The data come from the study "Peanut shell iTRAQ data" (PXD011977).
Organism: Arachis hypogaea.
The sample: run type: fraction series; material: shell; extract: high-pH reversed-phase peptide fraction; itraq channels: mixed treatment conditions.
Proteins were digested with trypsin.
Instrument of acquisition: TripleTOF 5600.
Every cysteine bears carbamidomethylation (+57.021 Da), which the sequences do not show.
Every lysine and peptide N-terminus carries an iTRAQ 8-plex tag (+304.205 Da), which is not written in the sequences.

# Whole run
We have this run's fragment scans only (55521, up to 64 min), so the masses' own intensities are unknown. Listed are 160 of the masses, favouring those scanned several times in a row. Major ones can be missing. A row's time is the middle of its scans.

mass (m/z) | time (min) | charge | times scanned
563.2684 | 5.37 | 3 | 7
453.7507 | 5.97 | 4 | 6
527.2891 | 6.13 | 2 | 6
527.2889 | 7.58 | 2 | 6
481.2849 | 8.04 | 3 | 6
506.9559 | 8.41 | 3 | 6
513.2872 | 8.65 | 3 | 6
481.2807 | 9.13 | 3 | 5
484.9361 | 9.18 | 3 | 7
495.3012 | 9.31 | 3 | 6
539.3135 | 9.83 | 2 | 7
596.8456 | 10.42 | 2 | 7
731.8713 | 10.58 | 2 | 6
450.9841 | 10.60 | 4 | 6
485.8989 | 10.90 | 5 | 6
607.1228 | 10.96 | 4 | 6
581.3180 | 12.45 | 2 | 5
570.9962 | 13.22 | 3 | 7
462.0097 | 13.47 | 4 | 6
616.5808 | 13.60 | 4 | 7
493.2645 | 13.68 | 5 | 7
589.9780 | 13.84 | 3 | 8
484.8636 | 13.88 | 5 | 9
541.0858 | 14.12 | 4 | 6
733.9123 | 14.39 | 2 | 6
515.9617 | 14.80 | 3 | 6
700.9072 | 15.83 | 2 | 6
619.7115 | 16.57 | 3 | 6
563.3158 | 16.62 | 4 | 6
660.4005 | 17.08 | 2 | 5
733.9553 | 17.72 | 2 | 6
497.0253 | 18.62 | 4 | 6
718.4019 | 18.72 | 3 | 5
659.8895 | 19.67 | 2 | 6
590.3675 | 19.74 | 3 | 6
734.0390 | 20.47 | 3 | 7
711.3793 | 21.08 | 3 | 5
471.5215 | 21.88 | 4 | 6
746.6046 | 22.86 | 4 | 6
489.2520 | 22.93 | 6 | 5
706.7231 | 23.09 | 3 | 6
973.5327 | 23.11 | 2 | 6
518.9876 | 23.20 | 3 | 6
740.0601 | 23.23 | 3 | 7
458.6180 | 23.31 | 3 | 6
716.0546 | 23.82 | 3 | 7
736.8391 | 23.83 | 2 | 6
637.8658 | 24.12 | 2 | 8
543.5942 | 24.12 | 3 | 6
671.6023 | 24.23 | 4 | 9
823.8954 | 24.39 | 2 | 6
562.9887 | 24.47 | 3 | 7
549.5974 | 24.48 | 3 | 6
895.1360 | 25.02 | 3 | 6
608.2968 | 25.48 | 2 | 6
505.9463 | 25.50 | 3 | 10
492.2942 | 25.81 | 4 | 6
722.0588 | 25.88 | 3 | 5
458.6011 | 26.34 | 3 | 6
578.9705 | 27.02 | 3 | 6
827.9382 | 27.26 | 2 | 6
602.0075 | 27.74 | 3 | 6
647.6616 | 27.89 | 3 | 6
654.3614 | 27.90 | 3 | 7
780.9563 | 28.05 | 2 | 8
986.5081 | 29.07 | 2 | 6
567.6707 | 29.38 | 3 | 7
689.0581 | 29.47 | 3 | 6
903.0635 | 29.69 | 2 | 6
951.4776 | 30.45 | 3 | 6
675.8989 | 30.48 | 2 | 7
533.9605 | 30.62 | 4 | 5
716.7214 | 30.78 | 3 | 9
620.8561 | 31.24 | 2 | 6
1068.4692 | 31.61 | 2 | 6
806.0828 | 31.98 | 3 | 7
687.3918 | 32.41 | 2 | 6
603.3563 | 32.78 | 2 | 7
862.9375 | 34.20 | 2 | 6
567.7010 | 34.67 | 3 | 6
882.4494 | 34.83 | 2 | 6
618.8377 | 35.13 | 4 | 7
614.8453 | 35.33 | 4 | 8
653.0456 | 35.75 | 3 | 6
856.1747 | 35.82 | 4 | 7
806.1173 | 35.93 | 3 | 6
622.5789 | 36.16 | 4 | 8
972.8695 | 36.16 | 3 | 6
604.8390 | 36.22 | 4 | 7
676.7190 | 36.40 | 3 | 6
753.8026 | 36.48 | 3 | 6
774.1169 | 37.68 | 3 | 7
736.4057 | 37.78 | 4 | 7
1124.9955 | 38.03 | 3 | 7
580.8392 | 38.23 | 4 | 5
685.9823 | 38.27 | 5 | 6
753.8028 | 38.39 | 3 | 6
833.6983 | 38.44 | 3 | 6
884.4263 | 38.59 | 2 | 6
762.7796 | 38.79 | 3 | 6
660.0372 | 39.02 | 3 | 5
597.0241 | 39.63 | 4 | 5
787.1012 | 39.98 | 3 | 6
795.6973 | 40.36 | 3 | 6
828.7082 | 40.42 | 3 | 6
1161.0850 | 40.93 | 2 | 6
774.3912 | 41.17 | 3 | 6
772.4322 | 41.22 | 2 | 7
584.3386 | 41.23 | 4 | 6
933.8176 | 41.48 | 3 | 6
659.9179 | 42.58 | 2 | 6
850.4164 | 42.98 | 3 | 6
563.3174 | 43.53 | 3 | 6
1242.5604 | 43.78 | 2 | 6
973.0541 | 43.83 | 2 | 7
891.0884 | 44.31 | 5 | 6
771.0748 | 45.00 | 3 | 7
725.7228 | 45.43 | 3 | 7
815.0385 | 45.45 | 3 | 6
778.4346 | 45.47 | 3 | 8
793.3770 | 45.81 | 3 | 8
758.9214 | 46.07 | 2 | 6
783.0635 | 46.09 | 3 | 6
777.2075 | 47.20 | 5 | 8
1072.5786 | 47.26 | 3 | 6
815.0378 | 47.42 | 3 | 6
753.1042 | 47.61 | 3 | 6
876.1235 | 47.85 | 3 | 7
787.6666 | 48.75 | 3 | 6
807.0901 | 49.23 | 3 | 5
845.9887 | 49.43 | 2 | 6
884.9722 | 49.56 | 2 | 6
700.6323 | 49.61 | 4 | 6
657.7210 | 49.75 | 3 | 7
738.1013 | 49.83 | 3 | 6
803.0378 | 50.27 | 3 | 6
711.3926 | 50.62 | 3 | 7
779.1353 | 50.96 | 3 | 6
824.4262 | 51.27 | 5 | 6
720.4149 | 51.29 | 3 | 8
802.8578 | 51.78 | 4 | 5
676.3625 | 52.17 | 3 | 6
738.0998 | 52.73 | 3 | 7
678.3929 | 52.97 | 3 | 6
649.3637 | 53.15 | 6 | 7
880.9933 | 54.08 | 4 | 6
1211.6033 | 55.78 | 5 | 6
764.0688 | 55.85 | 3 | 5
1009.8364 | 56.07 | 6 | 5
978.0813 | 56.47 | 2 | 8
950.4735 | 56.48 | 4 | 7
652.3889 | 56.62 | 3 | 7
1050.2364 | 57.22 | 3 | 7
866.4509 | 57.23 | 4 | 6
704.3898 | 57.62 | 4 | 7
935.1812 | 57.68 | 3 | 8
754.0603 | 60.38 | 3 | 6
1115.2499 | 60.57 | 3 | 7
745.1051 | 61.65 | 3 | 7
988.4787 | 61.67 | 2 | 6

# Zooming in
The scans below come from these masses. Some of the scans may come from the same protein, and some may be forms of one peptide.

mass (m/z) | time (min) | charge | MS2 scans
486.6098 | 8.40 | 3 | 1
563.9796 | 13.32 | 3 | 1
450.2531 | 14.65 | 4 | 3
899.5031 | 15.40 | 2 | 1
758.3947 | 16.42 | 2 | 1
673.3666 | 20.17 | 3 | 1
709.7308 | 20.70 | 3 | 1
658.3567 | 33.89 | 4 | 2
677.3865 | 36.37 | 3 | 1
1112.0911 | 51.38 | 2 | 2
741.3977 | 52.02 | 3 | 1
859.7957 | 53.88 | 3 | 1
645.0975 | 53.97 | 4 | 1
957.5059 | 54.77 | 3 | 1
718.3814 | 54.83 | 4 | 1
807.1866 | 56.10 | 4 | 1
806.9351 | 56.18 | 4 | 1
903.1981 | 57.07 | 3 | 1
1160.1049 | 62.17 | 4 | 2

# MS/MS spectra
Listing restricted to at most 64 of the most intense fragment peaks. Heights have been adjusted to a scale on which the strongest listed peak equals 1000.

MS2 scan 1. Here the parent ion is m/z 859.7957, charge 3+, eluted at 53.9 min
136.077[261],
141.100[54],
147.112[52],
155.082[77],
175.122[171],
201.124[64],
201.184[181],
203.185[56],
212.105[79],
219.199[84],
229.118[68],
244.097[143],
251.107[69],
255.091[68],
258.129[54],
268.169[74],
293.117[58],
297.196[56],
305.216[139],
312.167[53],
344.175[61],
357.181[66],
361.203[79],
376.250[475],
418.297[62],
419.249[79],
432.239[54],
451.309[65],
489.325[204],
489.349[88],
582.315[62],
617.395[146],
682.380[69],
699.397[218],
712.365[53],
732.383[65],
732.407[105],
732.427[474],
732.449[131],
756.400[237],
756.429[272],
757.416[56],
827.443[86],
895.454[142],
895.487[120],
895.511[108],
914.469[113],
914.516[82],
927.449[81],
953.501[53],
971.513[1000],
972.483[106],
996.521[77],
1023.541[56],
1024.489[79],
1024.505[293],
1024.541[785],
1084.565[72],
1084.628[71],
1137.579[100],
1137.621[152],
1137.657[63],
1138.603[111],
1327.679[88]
Likeliest peptide: ALQDYELLDQIGSAGPGLAWR
How sure: 99%
Protein: Protein kinase domain-containing protein (Ahy_A10g047996, A0A445B3Z7)
Annotated peaks:
m/z 971.513: y10
m/z 1024.541: b6
m/z 376.250: b1
m/z 732.427: b4
m/z 756.429: y7
m/z 136.077: immonium Y
m/z 699.397: y6
m/z 489.325: b2
m/z 175.122: y1
m/z 1137.621: b7
m/z 617.395: b3
m/z 305.216: intact tag
m/z 895.487: b5
m/z 914.469: y9
m/z 972.483: y18-17^2+
m/z 1327.679: y13
m/z 827.443: y8
m/z 361.203: y2
m/z 212.105: internal GPG
m/z 155.082: internal GP
m/z 268.169: internal PGL
m/z 682.380: y6-17
m/z 229.118: internal LD
m/z 357.181: internal LQD
m/z 201.124: internal LD-28
m/z 344.175: y2-17
m/z 293.117: internal YE
m/z 432.239: y3
m/z 953.501: y10-18
m/z 712.365: y14-17^2+

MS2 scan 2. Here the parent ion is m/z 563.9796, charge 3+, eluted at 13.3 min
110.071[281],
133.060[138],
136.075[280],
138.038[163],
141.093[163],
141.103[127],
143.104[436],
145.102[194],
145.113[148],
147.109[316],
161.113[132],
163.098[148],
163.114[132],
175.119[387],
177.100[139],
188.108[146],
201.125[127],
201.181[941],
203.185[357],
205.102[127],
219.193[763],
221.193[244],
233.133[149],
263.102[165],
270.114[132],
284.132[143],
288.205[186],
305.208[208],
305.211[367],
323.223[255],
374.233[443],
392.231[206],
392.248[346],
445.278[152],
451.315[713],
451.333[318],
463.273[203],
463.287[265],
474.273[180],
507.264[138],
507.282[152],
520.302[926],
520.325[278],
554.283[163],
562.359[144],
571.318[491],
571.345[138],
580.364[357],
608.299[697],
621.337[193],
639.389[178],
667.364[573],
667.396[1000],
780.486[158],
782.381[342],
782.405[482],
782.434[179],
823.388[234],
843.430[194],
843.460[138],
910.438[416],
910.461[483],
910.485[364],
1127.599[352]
Likeliest peptide: SAGFDQLSEK
How sure: 99%
Protein: Aspartyl aminopeptidase (Ahy_A01g002418, A0A445EQP7)
Annotated peaks:
m/z 667.396: y3
m/z 520.302: b3
m/z 451.315: y1
m/z 667.364: b4
m/z 910.461: b6
m/z 782.405: b5
m/z 580.364: y2
m/z 392.248: b1
m/z 463.287: b2
m/z 780.486: y4
m/z 445.278: b2-18
m/z 562.359: y2-18

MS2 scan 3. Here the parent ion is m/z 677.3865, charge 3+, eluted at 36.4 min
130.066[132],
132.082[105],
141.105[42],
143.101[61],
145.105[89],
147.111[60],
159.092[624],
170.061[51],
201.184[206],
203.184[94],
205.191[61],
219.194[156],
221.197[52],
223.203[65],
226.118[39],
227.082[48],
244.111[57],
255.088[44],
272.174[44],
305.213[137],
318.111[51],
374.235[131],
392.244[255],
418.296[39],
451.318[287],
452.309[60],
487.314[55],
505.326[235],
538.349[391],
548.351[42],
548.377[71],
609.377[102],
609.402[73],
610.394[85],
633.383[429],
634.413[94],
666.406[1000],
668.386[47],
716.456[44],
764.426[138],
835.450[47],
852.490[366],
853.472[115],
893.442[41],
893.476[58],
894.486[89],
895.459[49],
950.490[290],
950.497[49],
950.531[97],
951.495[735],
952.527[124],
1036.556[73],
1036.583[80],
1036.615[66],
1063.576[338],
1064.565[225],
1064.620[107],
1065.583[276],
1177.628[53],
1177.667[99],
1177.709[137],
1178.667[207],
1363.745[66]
Likeliest peptide: no peptide assigned
Seems to contain ions of: SIQMEGLLWGASK, 3+, precursor 676.72. Ions: y1 451.318, b2 505.326, y2 538.349, b3 633.383, y4 666.406, b4 764.426, y5 852.490, b5 893.476, b6 950.490, b7 1063.576

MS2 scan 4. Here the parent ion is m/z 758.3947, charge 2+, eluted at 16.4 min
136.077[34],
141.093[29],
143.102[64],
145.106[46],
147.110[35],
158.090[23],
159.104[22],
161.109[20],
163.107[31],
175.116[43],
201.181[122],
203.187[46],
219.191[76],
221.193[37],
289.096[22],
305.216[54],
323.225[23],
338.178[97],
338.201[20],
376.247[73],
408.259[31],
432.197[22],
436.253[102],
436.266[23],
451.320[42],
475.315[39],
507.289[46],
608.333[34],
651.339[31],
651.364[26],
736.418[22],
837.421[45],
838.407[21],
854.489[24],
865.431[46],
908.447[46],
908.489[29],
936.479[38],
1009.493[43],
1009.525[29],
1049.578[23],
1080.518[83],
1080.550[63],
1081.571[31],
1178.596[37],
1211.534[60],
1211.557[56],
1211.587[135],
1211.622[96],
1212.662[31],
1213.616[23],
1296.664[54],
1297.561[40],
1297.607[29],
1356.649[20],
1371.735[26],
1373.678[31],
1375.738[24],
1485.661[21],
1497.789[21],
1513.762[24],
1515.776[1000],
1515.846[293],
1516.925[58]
Likeliest peptide: MATAGEAIEYR
How sure: 99%
Protein: Signal recognition particle 14 kDa protein (Ahy_B03g067357, A0A445A6N1)
Annotated peaks:
m/z 1515.776: precursor
m/z 436.253: b1
m/z 338.178: y2
m/z 1080.518: y10
m/z 507.289: b2
m/z 908.447: y8
m/z 865.431: b6
m/z 837.421: y7
m/z 175.116: y1
m/z 1009.493: y9
m/z 936.479: b7
m/z 1178.596: b9
m/z 136.077: immonium Y
m/z 608.333: b3
m/z 408.259: a1
m/z 651.339: y5
m/z 158.090: y1-17
m/z 1049.578: b8

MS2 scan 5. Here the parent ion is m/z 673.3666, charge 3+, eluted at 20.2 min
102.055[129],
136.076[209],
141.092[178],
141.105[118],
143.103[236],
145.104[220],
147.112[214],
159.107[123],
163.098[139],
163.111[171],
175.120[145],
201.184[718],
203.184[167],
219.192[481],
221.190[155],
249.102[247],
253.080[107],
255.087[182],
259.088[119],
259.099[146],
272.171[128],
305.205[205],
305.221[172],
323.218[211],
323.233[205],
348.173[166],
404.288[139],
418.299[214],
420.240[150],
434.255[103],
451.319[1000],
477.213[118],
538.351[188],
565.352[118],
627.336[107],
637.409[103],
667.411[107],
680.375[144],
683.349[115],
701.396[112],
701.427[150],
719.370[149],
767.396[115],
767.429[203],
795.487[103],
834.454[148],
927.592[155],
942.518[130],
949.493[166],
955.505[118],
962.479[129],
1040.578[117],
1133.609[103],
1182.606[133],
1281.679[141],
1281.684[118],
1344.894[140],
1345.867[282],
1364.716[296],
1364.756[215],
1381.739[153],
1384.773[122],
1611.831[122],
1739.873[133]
Likeliest peptide: EQ[Deamidated]ATVEIGFASEK
How sure: 45%
Protein: Protein RETICULATA-RELATED 3 (Ahy_B04g071573, A0A444ZL37), if the peptide is right
Annotated peaks:
m/z 451.319: y1
m/z 834.454: b5
m/z 942.518: y6
m/z 102.055: immonium E
m/z 1384.773: y10
m/z 434.255: b1
m/z 1133.609: b8

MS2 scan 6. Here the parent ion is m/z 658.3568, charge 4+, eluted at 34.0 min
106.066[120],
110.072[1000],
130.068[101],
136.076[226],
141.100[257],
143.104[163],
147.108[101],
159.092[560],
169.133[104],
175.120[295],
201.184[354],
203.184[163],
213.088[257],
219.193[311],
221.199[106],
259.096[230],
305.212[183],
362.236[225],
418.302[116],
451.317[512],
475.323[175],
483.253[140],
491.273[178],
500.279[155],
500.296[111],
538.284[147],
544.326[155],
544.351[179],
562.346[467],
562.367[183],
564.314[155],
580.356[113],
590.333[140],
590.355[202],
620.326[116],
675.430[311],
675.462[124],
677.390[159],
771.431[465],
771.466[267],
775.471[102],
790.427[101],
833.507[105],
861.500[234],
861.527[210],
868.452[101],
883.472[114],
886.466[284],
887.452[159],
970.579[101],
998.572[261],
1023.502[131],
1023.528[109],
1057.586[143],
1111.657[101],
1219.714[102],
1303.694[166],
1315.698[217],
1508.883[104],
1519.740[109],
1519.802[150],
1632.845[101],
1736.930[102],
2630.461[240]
Likeliest peptide: GLSIWHLGLNPDHN[Deamidated]GTLPVER
How sure: 99%
Protein: Protein SEH1 (Ahy_A05g024699, A0A445D6T4)
Annotated peaks:
m/z 110.072: immonium H
m/z 159.092: immonium W
m/z 562.346: b3
m/z 771.431: y7
m/z 675.430: b4
m/z 175.120: y1
m/z 886.466: y8
m/z 998.572: b6
m/z 861.500: b5
m/z 362.236: b1
m/z 1315.698: precursor^2+
m/z 305.212: intact tag
m/z 475.323: b2
m/z 500.279: y4
m/z 483.253: y4-17
m/z 1023.528: y9
m/z 1519.740: y14
m/z 970.579: a6
m/z 1111.657: b7
m/z 868.452: y8-18
m/z 1632.845: y15

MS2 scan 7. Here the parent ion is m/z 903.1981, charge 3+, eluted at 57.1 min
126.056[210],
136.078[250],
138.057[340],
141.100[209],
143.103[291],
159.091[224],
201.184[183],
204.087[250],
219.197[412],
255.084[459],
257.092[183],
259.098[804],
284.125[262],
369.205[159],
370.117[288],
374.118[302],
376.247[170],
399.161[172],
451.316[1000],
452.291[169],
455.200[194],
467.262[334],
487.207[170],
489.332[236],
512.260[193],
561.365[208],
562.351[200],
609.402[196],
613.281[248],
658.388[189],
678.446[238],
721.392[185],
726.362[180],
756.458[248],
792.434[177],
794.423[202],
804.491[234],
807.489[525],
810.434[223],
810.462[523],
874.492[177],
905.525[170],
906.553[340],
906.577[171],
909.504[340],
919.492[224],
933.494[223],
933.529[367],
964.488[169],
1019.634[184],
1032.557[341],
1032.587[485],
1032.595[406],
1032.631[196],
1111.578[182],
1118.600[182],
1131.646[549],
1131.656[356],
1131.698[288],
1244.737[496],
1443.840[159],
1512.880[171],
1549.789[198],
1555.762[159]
Likeliest peptide: LDGTIEVVIAQSTGLVEVQK
How sure: 99%
Protein: THAP4-like heme-binding domain-containing protein (Ahy_A07g036114, A0A445CF99)
Annotated peaks:
m/z 451.316: y1
m/z 807.489: y4
m/z 1244.737: b9
m/z 1032.587: b7
m/z 933.529: b6
m/z 1131.656: b8
m/z 906.553: y5
m/z 678.446: y3
m/z 804.491: b5
m/z 561.365: y2-18
m/z 562.351: a3
m/z 1019.634: y6
m/z 1512.880: b12-18
m/z 905.525: a6
m/z 1443.840: b11

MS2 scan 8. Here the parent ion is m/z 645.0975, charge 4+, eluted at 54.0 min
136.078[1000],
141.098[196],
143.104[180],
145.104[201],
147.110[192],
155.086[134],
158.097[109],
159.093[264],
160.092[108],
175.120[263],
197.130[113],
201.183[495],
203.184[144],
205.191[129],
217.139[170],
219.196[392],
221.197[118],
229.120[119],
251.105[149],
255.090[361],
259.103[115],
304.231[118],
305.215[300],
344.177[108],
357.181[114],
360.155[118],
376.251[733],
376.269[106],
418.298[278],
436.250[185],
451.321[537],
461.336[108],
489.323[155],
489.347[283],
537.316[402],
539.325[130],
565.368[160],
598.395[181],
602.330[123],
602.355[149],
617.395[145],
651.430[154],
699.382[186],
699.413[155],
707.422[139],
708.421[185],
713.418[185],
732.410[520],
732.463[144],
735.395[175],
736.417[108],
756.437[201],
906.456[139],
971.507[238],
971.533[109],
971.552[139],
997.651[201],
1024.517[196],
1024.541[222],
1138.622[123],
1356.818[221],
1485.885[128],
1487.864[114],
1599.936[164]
The same neutral mass as scan 1, in a different charge state and at about the same time. The peaks in common include scan 1's b1, b3, b4, y1, y6 and y10.
Likeliest peptide: ALQDYELLDQIGSAGPGLAWR
How sure: 90%
Protein: Protein kinase domain-containing protein (Ahy_A10g047996, A0A445B3Z7)
Annotated peaks:
m/z 136.078: immonium Y
m/z 376.251: b1
m/z 732.410: b4
m/z 159.093: immonium W
m/z 175.120: y1
m/z 971.507: y10
m/z 1024.517: b6
m/z 699.382: y6
m/z 617.395: b3
m/z 602.330: y5
m/z 344.177: y2-17
m/z 461.336: a2

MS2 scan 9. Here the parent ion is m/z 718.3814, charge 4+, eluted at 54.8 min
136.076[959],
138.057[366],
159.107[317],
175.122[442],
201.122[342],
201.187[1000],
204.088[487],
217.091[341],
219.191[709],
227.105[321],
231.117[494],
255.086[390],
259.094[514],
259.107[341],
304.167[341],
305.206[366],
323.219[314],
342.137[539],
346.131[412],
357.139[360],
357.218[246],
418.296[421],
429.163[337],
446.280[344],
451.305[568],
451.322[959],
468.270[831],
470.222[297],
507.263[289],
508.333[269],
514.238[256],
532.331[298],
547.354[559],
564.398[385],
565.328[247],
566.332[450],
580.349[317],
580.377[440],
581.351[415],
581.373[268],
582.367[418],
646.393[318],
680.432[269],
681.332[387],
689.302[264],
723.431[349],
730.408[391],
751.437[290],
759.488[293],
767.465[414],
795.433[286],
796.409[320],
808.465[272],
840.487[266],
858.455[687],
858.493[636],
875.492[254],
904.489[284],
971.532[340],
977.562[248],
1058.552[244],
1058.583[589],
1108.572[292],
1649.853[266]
Likeliest peptide: YLVSPEDIFTDEVSIGAFHAISR
How sure: 99%
Protein: Subtilisin-like protease (Ahy_A04g017840, A0A445DC69)
Annotated peaks:
m/z 136.076: immonium Y
m/z 468.270: b1
m/z 858.455: y8
m/z 1058.583: y10
m/z 175.122: y1
m/z 581.351: b2
m/z 767.465: b4
m/z 730.408: y6
m/z 446.280: y4
m/z 971.532: y9
m/z 429.163: internal SPED
m/z 1108.572: b7
m/z 680.432: b3
m/z 1649.853: y15
m/z 565.328: y5-18
m/z 357.218: y3-18

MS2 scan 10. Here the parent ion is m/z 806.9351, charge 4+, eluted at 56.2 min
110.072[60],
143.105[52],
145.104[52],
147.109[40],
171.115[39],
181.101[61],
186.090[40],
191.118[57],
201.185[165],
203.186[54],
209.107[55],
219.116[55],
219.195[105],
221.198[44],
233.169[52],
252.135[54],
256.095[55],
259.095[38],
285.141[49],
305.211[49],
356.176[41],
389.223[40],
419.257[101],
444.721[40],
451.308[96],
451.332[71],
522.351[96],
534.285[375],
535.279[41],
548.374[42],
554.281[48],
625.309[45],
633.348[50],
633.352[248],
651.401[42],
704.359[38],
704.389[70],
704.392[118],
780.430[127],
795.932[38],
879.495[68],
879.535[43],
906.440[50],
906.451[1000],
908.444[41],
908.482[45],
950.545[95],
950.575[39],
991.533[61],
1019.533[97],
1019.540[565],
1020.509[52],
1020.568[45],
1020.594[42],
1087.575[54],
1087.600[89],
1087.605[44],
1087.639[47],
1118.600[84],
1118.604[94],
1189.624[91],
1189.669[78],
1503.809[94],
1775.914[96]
Likeliest peptide: NDVASDLVAFLNASPTAFHAVEEAK
How sure: 99%
Protein: Aspartyl aminopeptidase (Ahy_A01g002418, A0A445EQP7)
Annotated peaks:
m/z 906.451: b6
m/z 534.285: b2
m/z 633.352: b3
m/z 780.430: y4
m/z 419.257: b1
m/z 1019.533: b7
m/z 1775.914: y14
m/z 522.351: y2
m/z 950.545: y6
m/z 1503.809: y11
m/z 1189.624: b9
m/z 1118.600: b8
m/z 704.389: b4
m/z 879.495: y5
m/z 991.533: a7
m/z 110.072: immonium H
m/z 305.211: intact tag
m/z 625.309: internal PTAFHA
m/z 1087.605: y7
m/z 651.401: y3
m/z 171.115: internal VA
m/z 259.095: internal EE
m/z 795.932: y12^2+

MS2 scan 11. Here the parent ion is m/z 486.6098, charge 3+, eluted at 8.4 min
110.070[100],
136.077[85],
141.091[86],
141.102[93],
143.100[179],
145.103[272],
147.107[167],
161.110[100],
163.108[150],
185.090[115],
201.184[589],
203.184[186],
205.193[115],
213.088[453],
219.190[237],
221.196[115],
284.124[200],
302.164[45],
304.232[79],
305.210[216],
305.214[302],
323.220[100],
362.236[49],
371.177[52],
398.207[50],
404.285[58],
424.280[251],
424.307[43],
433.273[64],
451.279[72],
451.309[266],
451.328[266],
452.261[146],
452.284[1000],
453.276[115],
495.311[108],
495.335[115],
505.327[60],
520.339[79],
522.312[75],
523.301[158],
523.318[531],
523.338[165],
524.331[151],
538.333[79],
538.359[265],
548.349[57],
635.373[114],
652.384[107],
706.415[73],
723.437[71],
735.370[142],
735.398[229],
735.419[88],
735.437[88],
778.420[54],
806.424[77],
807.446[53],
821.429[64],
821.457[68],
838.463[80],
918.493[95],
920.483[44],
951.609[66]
Likeliest peptide: FAPDANSK
How sure: 99%
Protein: Phosphoglycerate kinase (Ahy_B08g090730, A0A444Y0K3)
Annotated peaks:
m/z 452.284: b1
m/z 523.318: b2
m/z 305.214: intact tag
m/z 451.328: y1
m/z 538.359: y2
m/z 424.280: a1
m/z 735.398: b4
m/z 284.124: internal APD
m/z 495.335: a2
m/z 635.373: y3-17
m/z 652.384: y3
m/z 918.493: y6-17
m/z 838.463: y5
m/z 520.339: y2-18
m/z 806.424: b5
m/z 706.415: y4-17
m/z 723.437: y4
m/z 821.429: y5-17
m/z 920.483: b6

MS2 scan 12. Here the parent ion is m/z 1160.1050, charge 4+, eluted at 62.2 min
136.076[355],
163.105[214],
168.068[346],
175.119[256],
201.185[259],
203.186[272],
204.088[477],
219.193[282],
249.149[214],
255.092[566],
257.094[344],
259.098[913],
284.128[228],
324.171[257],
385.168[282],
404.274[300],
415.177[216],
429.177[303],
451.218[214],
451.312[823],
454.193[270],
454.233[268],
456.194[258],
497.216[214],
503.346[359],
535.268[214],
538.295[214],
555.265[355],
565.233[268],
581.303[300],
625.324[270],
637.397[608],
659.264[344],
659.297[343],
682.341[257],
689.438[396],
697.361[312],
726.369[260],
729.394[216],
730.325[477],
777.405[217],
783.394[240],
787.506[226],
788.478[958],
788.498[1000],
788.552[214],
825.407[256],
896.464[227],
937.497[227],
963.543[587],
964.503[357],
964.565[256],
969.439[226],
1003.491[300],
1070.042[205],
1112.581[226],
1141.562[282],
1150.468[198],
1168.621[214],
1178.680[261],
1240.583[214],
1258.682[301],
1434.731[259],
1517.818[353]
Likeliest peptide: VVWVPPEYGDAVASVSADGVVSLWEEVAQDSQPTQWK
How sure: 60%
Protein: Protein SEH1 (Ahy_A05g024699, A0A445D6T4), if the peptide is right
Annotated peaks:
m/z 788.498: b4
m/z 451.312: y1
m/z 637.397: y2
m/z 963.543: y5
m/z 689.438: b3
m/z 503.346: b2
m/z 136.076: immonium Y
m/z 1517.818: b11
m/z 659.264: internal PPEYGD
m/z 404.274: b1
m/z 581.303: y7-17^2+

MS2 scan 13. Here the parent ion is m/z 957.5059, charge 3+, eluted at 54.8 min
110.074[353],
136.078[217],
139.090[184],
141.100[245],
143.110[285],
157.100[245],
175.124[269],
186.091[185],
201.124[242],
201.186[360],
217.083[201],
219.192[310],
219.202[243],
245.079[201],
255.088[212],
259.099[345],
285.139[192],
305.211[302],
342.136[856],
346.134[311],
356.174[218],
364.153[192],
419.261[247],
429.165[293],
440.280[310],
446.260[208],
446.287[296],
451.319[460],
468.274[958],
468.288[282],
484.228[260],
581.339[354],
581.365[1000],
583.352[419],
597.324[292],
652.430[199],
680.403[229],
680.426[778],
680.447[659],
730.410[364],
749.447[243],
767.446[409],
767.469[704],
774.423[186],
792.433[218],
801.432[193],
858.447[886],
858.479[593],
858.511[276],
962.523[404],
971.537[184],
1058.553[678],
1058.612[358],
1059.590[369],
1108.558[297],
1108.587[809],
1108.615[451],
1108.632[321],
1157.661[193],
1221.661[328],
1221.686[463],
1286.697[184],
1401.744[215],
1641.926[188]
Same neutral mass as scan 9, at another charge and at about the same time. The peaks in common include that scan's b1, b2, b3, b4, b7, y6, y8 and y9.
Likeliest peptide: YLVSPEDIFTDEVSIGAFHAISR
How sure: 99%
Protein: Subtilisin-like protease (Ahy_A04g017840, A0A445DC69)
Annotated peaks:
m/z 581.365: b2
m/z 468.274: b1
m/z 858.447: y8
m/z 1108.587: b7
m/z 680.426: b3
m/z 767.469: b4
m/z 730.410: y6
m/z 1221.661: b8
m/z 440.280: a1
m/z 305.211: intact tag
m/z 429.165: internal SPED
m/z 749.447: b4-18
m/z 356.174: internal AFH
m/z 136.078: immonium Y
m/z 652.430: a3
m/z 801.432: y7
m/z 1157.661: y11
m/z 364.153: internal FTD
m/z 971.537: y9
m/z 1286.697: y12

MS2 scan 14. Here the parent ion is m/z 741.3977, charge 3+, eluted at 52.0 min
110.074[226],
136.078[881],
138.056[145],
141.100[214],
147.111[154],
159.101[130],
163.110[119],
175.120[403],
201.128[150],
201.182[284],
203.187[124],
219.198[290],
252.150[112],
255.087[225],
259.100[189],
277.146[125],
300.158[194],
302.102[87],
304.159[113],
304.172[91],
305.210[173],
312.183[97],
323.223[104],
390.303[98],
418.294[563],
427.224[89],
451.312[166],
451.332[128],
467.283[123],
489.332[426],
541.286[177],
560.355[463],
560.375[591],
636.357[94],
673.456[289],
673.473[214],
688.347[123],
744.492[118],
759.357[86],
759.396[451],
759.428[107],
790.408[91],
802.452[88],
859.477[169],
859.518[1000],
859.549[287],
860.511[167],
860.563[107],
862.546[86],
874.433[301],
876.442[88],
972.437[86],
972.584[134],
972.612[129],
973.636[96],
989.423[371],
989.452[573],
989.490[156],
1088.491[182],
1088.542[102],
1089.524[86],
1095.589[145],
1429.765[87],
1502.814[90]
Likeliest peptide: LAALADLYVNDAFGTAHR
How sure: 99%
Protein: Phosphoglycerate kinase (Ahy_B08g090730, A0A444Y0K3)
Annotated peaks:
m/z 859.518: b6
m/z 136.078: immonium Y
m/z 560.375: b3
m/z 418.294: b1
m/z 759.396: y7
m/z 489.332: b2
m/z 175.120: y1
m/z 874.433: y8
m/z 673.456: b4
m/z 110.074: immonium H
m/z 300.158: internal LAD
m/z 541.286: y5
m/z 972.612: b7
m/z 688.347: y6
m/z 744.492: b5
m/z 390.303: a1
m/z 312.183: y2

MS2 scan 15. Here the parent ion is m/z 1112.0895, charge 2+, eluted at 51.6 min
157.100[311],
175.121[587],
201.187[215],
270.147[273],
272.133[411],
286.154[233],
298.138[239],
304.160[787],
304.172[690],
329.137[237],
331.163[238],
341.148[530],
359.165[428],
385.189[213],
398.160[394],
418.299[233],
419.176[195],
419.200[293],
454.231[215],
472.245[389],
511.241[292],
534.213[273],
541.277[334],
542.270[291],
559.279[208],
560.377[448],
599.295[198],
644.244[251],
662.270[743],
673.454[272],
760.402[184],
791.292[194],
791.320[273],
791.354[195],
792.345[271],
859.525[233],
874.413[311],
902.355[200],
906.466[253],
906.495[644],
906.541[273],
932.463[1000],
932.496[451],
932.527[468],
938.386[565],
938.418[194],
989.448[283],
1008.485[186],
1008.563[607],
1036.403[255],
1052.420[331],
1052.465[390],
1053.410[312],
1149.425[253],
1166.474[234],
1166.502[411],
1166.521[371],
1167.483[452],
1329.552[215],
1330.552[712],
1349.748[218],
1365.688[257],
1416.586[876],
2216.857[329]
Against scan 14, this peptide measures about 0.99 Da heavier. Shared peaks include scan 14's b1, b3, b4, b6, y1, y5 and y8.
Likeliest peptide: LAALADLYVN[Deamidated]DAFGTAHR
How sure: 65%
Protein: Phosphoglycerate kinase (Ahy_B08g090730, A0A444Y0K3), if the peptide is right
Annotated peaks:
m/z 175.121: y1
m/z 560.377: b3
m/z 541.277: y5
m/z 874.413: y8
m/z 989.448: y9
m/z 673.454: b4
m/z 859.525: b6
m/z 418.299: b1
m/z 1349.748: b10

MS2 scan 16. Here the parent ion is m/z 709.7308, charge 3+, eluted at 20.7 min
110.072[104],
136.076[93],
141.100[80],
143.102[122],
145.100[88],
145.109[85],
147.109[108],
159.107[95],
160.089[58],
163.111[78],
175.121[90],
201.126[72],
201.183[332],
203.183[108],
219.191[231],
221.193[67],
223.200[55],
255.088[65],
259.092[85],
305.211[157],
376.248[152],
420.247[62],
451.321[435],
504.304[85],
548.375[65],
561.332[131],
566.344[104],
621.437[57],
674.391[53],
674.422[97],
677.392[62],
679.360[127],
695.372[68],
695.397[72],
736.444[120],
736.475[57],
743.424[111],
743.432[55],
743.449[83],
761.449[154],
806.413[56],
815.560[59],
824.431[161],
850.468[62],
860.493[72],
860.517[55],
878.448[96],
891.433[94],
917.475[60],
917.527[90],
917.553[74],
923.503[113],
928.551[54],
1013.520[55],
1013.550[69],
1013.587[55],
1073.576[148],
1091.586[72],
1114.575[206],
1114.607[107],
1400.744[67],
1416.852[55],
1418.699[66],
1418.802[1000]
Likeliest peptide: AQGLSVGSSLVEEDK
How sure: 99%
Protein: Phosphoglycerate kinase (Ahy_B08g090730, A0A444Y0K3)
Annotated peaks:
m/z 451.321: y1
m/z 824.431: y4
m/z 761.449: b5
m/z 376.248: b1
m/z 1073.576: b9-18
m/z 561.332: b3
m/z 923.503: y5
m/z 566.344: y2
m/z 674.422: b4
m/z 917.527: b7
m/z 504.304: b2
m/z 695.397: y3
m/z 1091.586: b9
m/z 806.413: y4-18
m/z 860.517: b6
m/z 743.432: b5-18

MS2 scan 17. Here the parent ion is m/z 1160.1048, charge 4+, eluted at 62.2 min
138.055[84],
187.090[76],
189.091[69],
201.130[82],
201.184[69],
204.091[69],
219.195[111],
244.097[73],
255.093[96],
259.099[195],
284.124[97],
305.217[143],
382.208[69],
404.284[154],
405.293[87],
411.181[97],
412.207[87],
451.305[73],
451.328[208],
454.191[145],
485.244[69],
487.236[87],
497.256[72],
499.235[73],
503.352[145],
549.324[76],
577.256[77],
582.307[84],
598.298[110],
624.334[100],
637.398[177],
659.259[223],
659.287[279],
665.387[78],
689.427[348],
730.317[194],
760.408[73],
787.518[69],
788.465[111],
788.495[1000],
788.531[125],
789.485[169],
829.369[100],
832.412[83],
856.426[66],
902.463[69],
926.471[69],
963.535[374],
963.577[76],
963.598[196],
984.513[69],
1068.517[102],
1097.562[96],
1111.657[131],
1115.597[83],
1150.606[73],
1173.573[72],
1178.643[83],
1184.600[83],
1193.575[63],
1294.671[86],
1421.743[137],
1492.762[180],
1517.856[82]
Likeliest peptide: VVWVPPEYGDAVASVSADGVVSLWEEVAQDSQPTQWK
How sure: 90%
Protein: Protein SEH1 (Ahy_A05g024699, A0A445D6T4)
Annotated peaks:
m/z 788.495: b4
m/z 689.427: b3
m/z 1492.762: y10
m/z 637.398: y2
m/z 404.284: b1
m/z 503.352: b2
m/z 1421.743: y9
m/z 1111.657: b7
m/z 1294.671: y20-18^2+
m/z 1178.643: y7

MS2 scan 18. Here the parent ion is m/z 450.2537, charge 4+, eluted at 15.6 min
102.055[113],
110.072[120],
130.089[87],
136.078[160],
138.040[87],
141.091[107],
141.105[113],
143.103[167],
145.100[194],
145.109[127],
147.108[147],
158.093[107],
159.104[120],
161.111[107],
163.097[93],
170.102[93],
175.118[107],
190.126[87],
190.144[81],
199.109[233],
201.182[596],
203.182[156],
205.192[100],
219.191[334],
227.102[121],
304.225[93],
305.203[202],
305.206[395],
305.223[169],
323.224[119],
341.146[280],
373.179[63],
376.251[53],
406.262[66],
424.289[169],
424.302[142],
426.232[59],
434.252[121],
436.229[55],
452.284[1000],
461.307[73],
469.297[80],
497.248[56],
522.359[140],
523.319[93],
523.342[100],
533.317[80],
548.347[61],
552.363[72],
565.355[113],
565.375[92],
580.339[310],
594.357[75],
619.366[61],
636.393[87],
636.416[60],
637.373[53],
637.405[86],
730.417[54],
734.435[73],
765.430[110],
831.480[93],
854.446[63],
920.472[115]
Likeliest peptide: FQPENLEANK
How sure: 99%
Protein: SWIM-type domain-containing protein (Ahy_A04g017250, A0A445DAI2)
Annotated peaks:
m/z 452.284: b1
m/z 580.339: b2
m/z 424.289: a1
m/z 920.472: b5
m/z 102.055: immonium E
m/z 565.355: y2
m/z 765.430: y4
m/z 636.393: y3
m/z 619.366: y3-17

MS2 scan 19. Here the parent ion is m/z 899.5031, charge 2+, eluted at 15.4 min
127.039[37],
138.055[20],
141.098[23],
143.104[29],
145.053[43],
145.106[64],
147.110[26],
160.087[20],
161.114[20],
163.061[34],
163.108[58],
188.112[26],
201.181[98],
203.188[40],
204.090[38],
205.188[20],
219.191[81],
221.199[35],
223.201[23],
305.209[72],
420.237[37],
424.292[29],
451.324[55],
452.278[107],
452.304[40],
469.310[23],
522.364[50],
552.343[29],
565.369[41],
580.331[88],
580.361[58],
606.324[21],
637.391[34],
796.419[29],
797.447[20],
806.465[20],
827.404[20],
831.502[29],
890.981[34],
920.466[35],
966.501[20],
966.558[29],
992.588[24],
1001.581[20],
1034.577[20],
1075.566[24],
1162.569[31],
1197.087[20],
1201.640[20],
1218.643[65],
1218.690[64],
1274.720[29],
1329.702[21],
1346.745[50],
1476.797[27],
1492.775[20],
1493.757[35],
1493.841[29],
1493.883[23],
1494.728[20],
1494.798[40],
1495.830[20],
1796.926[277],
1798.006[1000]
Same neutral mass as scan 18, in a different charge state and at about the same time. Shared peaks include scan 18's b1, b2, b5 and y2.
Likeliest peptide: FQPENLEANK
How sure: 99%
Protein: SWIM-type domain-containing protein (Ahy_A04g017250, A0A445DAI2)
Annotated peaks:
m/z 1798.006: precursor
m/z 452.278: b1
m/z 580.331: b2
m/z 1218.643: y8
m/z 451.324: y1
m/z 1346.745: y9
m/z 565.369: y2
m/z 920.466: b5
m/z 890.981: precursor-17^2+
m/z 424.292: a1
m/z 552.343: a2
m/z 992.588: y6
m/z 1329.702: y9-17
m/z 1201.640: y8-17

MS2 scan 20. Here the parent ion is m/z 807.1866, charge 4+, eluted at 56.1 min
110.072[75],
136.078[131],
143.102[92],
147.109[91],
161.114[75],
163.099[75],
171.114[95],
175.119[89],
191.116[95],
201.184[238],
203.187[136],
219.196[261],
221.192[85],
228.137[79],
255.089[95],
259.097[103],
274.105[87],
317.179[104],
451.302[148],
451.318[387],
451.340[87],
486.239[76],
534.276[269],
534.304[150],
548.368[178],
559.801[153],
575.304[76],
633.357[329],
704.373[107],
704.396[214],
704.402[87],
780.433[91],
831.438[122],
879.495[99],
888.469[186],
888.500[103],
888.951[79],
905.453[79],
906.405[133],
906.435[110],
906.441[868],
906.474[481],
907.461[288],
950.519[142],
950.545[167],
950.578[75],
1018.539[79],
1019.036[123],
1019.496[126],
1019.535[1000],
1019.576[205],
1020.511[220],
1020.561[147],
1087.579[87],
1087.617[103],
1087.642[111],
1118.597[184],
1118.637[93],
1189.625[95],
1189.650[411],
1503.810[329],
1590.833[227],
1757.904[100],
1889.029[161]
Likeliest peptide: NDVASDLVAFLNASPTAFHAVEEAK as its M+1 isotope
How sure: 95%
Protein: Aspartyl aminopeptidase (Ahy_A01g002418, A0A445EQP7)
Annotated peaks:
m/z 1019.535: b7
m/z 906.441: b6
m/z 451.318: y1
m/z 633.357: b3
m/z 1503.810: y11
m/z 534.276: b2
m/z 1590.833: y12
m/z 704.396: b4
m/z 888.469: y14^2+
m/z 1118.597: b8
m/z 950.545: y6
m/z 1889.029: y15
m/z 1019.036: y16^2+ isotope
m/z 831.438: y13^2+
m/z 1087.617: y7
m/z 1757.904: y14-18
m/z 879.495: y5
m/z 1189.625: b9
m/z 171.114: internal VA
m/z 780.433: y4
m/z 274.105: internal ASD
m/z 1018.539: y16^2+
m/z 110.072: immonium H

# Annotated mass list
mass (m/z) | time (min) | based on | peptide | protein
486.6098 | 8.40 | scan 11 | FAPDANSK | Phosphoglycerate kinase (A0A444Y0K3)
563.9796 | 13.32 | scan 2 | SAGFDQLSEK | Aspartyl aminopeptidase (A0A445EQP7)
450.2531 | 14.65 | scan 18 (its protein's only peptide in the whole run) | FQPENLEANK | SWIM-type domain-containing protein (A0A445DAI2) (rests on one peptide)
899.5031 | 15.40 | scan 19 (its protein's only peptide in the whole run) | FQPENLEANK | SWIM-type domain-containing protein (A0A445DAI2) (rests on one peptide)
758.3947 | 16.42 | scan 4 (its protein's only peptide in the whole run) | MATAGEAIEYR | Signal recognition particle 14 kDa protein (A0A445A6N1) (rests on one peptide)
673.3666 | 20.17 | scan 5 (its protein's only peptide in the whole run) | EQ[Deamidated]ATVEIGFASEK (only a guess) | Protein RETICULATA-RELATED 3 (A0A444ZL37), if the peptide is right (rests on one peptide)
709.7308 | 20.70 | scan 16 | AQGLSVGSSLVEEDK | Phosphoglycerate kinase (A0A444Y0K3)
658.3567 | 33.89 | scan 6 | GLSIWHLGLNPDHN[Deamidated]GTLPVER | Protein SEH1 (A0A445D6T4)
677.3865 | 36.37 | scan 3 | unlabelled | -
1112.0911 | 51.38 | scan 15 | LAALADLYVN[Deamidated]DAFGTAHR (uncertain) | Phosphoglycerate kinase (A0A444Y0K3), if the peptide is right
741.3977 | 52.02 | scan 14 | LAALADLYVNDAFGTAHR | Phosphoglycerate kinase (A0A444Y0K3)
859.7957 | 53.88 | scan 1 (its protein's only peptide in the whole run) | ALQDYELLDQIGSAGPGLAWR | Protein kinase domain-containing protein (A0A445B3Z7) (rests on one peptide)
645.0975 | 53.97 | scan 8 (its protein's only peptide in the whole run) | ALQDYELLDQIGSAGPGLAWR | Protein kinase domain-containing protein (A0A445B3Z7) (rests on one peptide)
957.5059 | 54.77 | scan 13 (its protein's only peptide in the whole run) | YLVSPEDIFTDEVSIGAFHAISR | Subtilisin-like protease (A0A445DC69) (rests on one peptide)
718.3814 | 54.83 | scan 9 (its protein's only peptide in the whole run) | YLVSPEDIFTDEVSIGAFHAISR | Subtilisin-like protease (A0A445DC69) (rests on one peptide)
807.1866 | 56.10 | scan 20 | NDVASDLVAFLNASPTAFHAVEEAK as its M+1 isotope | Aspartyl aminopeptidase (A0A445EQP7)
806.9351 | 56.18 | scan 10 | NDVASDLVAFLNASPTAFHAVEEAK | Aspartyl aminopeptidase (A0A445EQP7)
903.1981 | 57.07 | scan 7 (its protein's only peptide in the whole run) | LDGTIEVVIAQSTGLVEVQK | THAP4-like heme-binding domain-containing protein (A0A445CF99) (rests on one peptide)
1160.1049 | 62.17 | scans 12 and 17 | VVWVPPEYGDAVASVSADGVVSLWEEVAQDSQPTQWK | Protein SEH1 (A0A445D6T4)

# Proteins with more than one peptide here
- Scans 2, 10 and 20: 2 peptides of Aspartyl aminopeptidase (Ahy_A01g002418, A0A445EQP7). These scans cover residues 8-32 and 37-46 of its 484 residues.
- Scans 6 and 17: 2 peptides of Protein SEH1 (Ahy_A05g024699, A0A445D6T4). These scans cover residues 63-99 and 256-276 of its 329 residues. Scan 12 may belong here too.
- Scans 11, 14 and 16: 3 peptides of Phosphoglycerate kinase (Ahy_B08g090730, A0A444Y0K3). These scans cover residues 220-237, 315-329 and 359-366 of its 488 residues. Scan 15 may belong here too.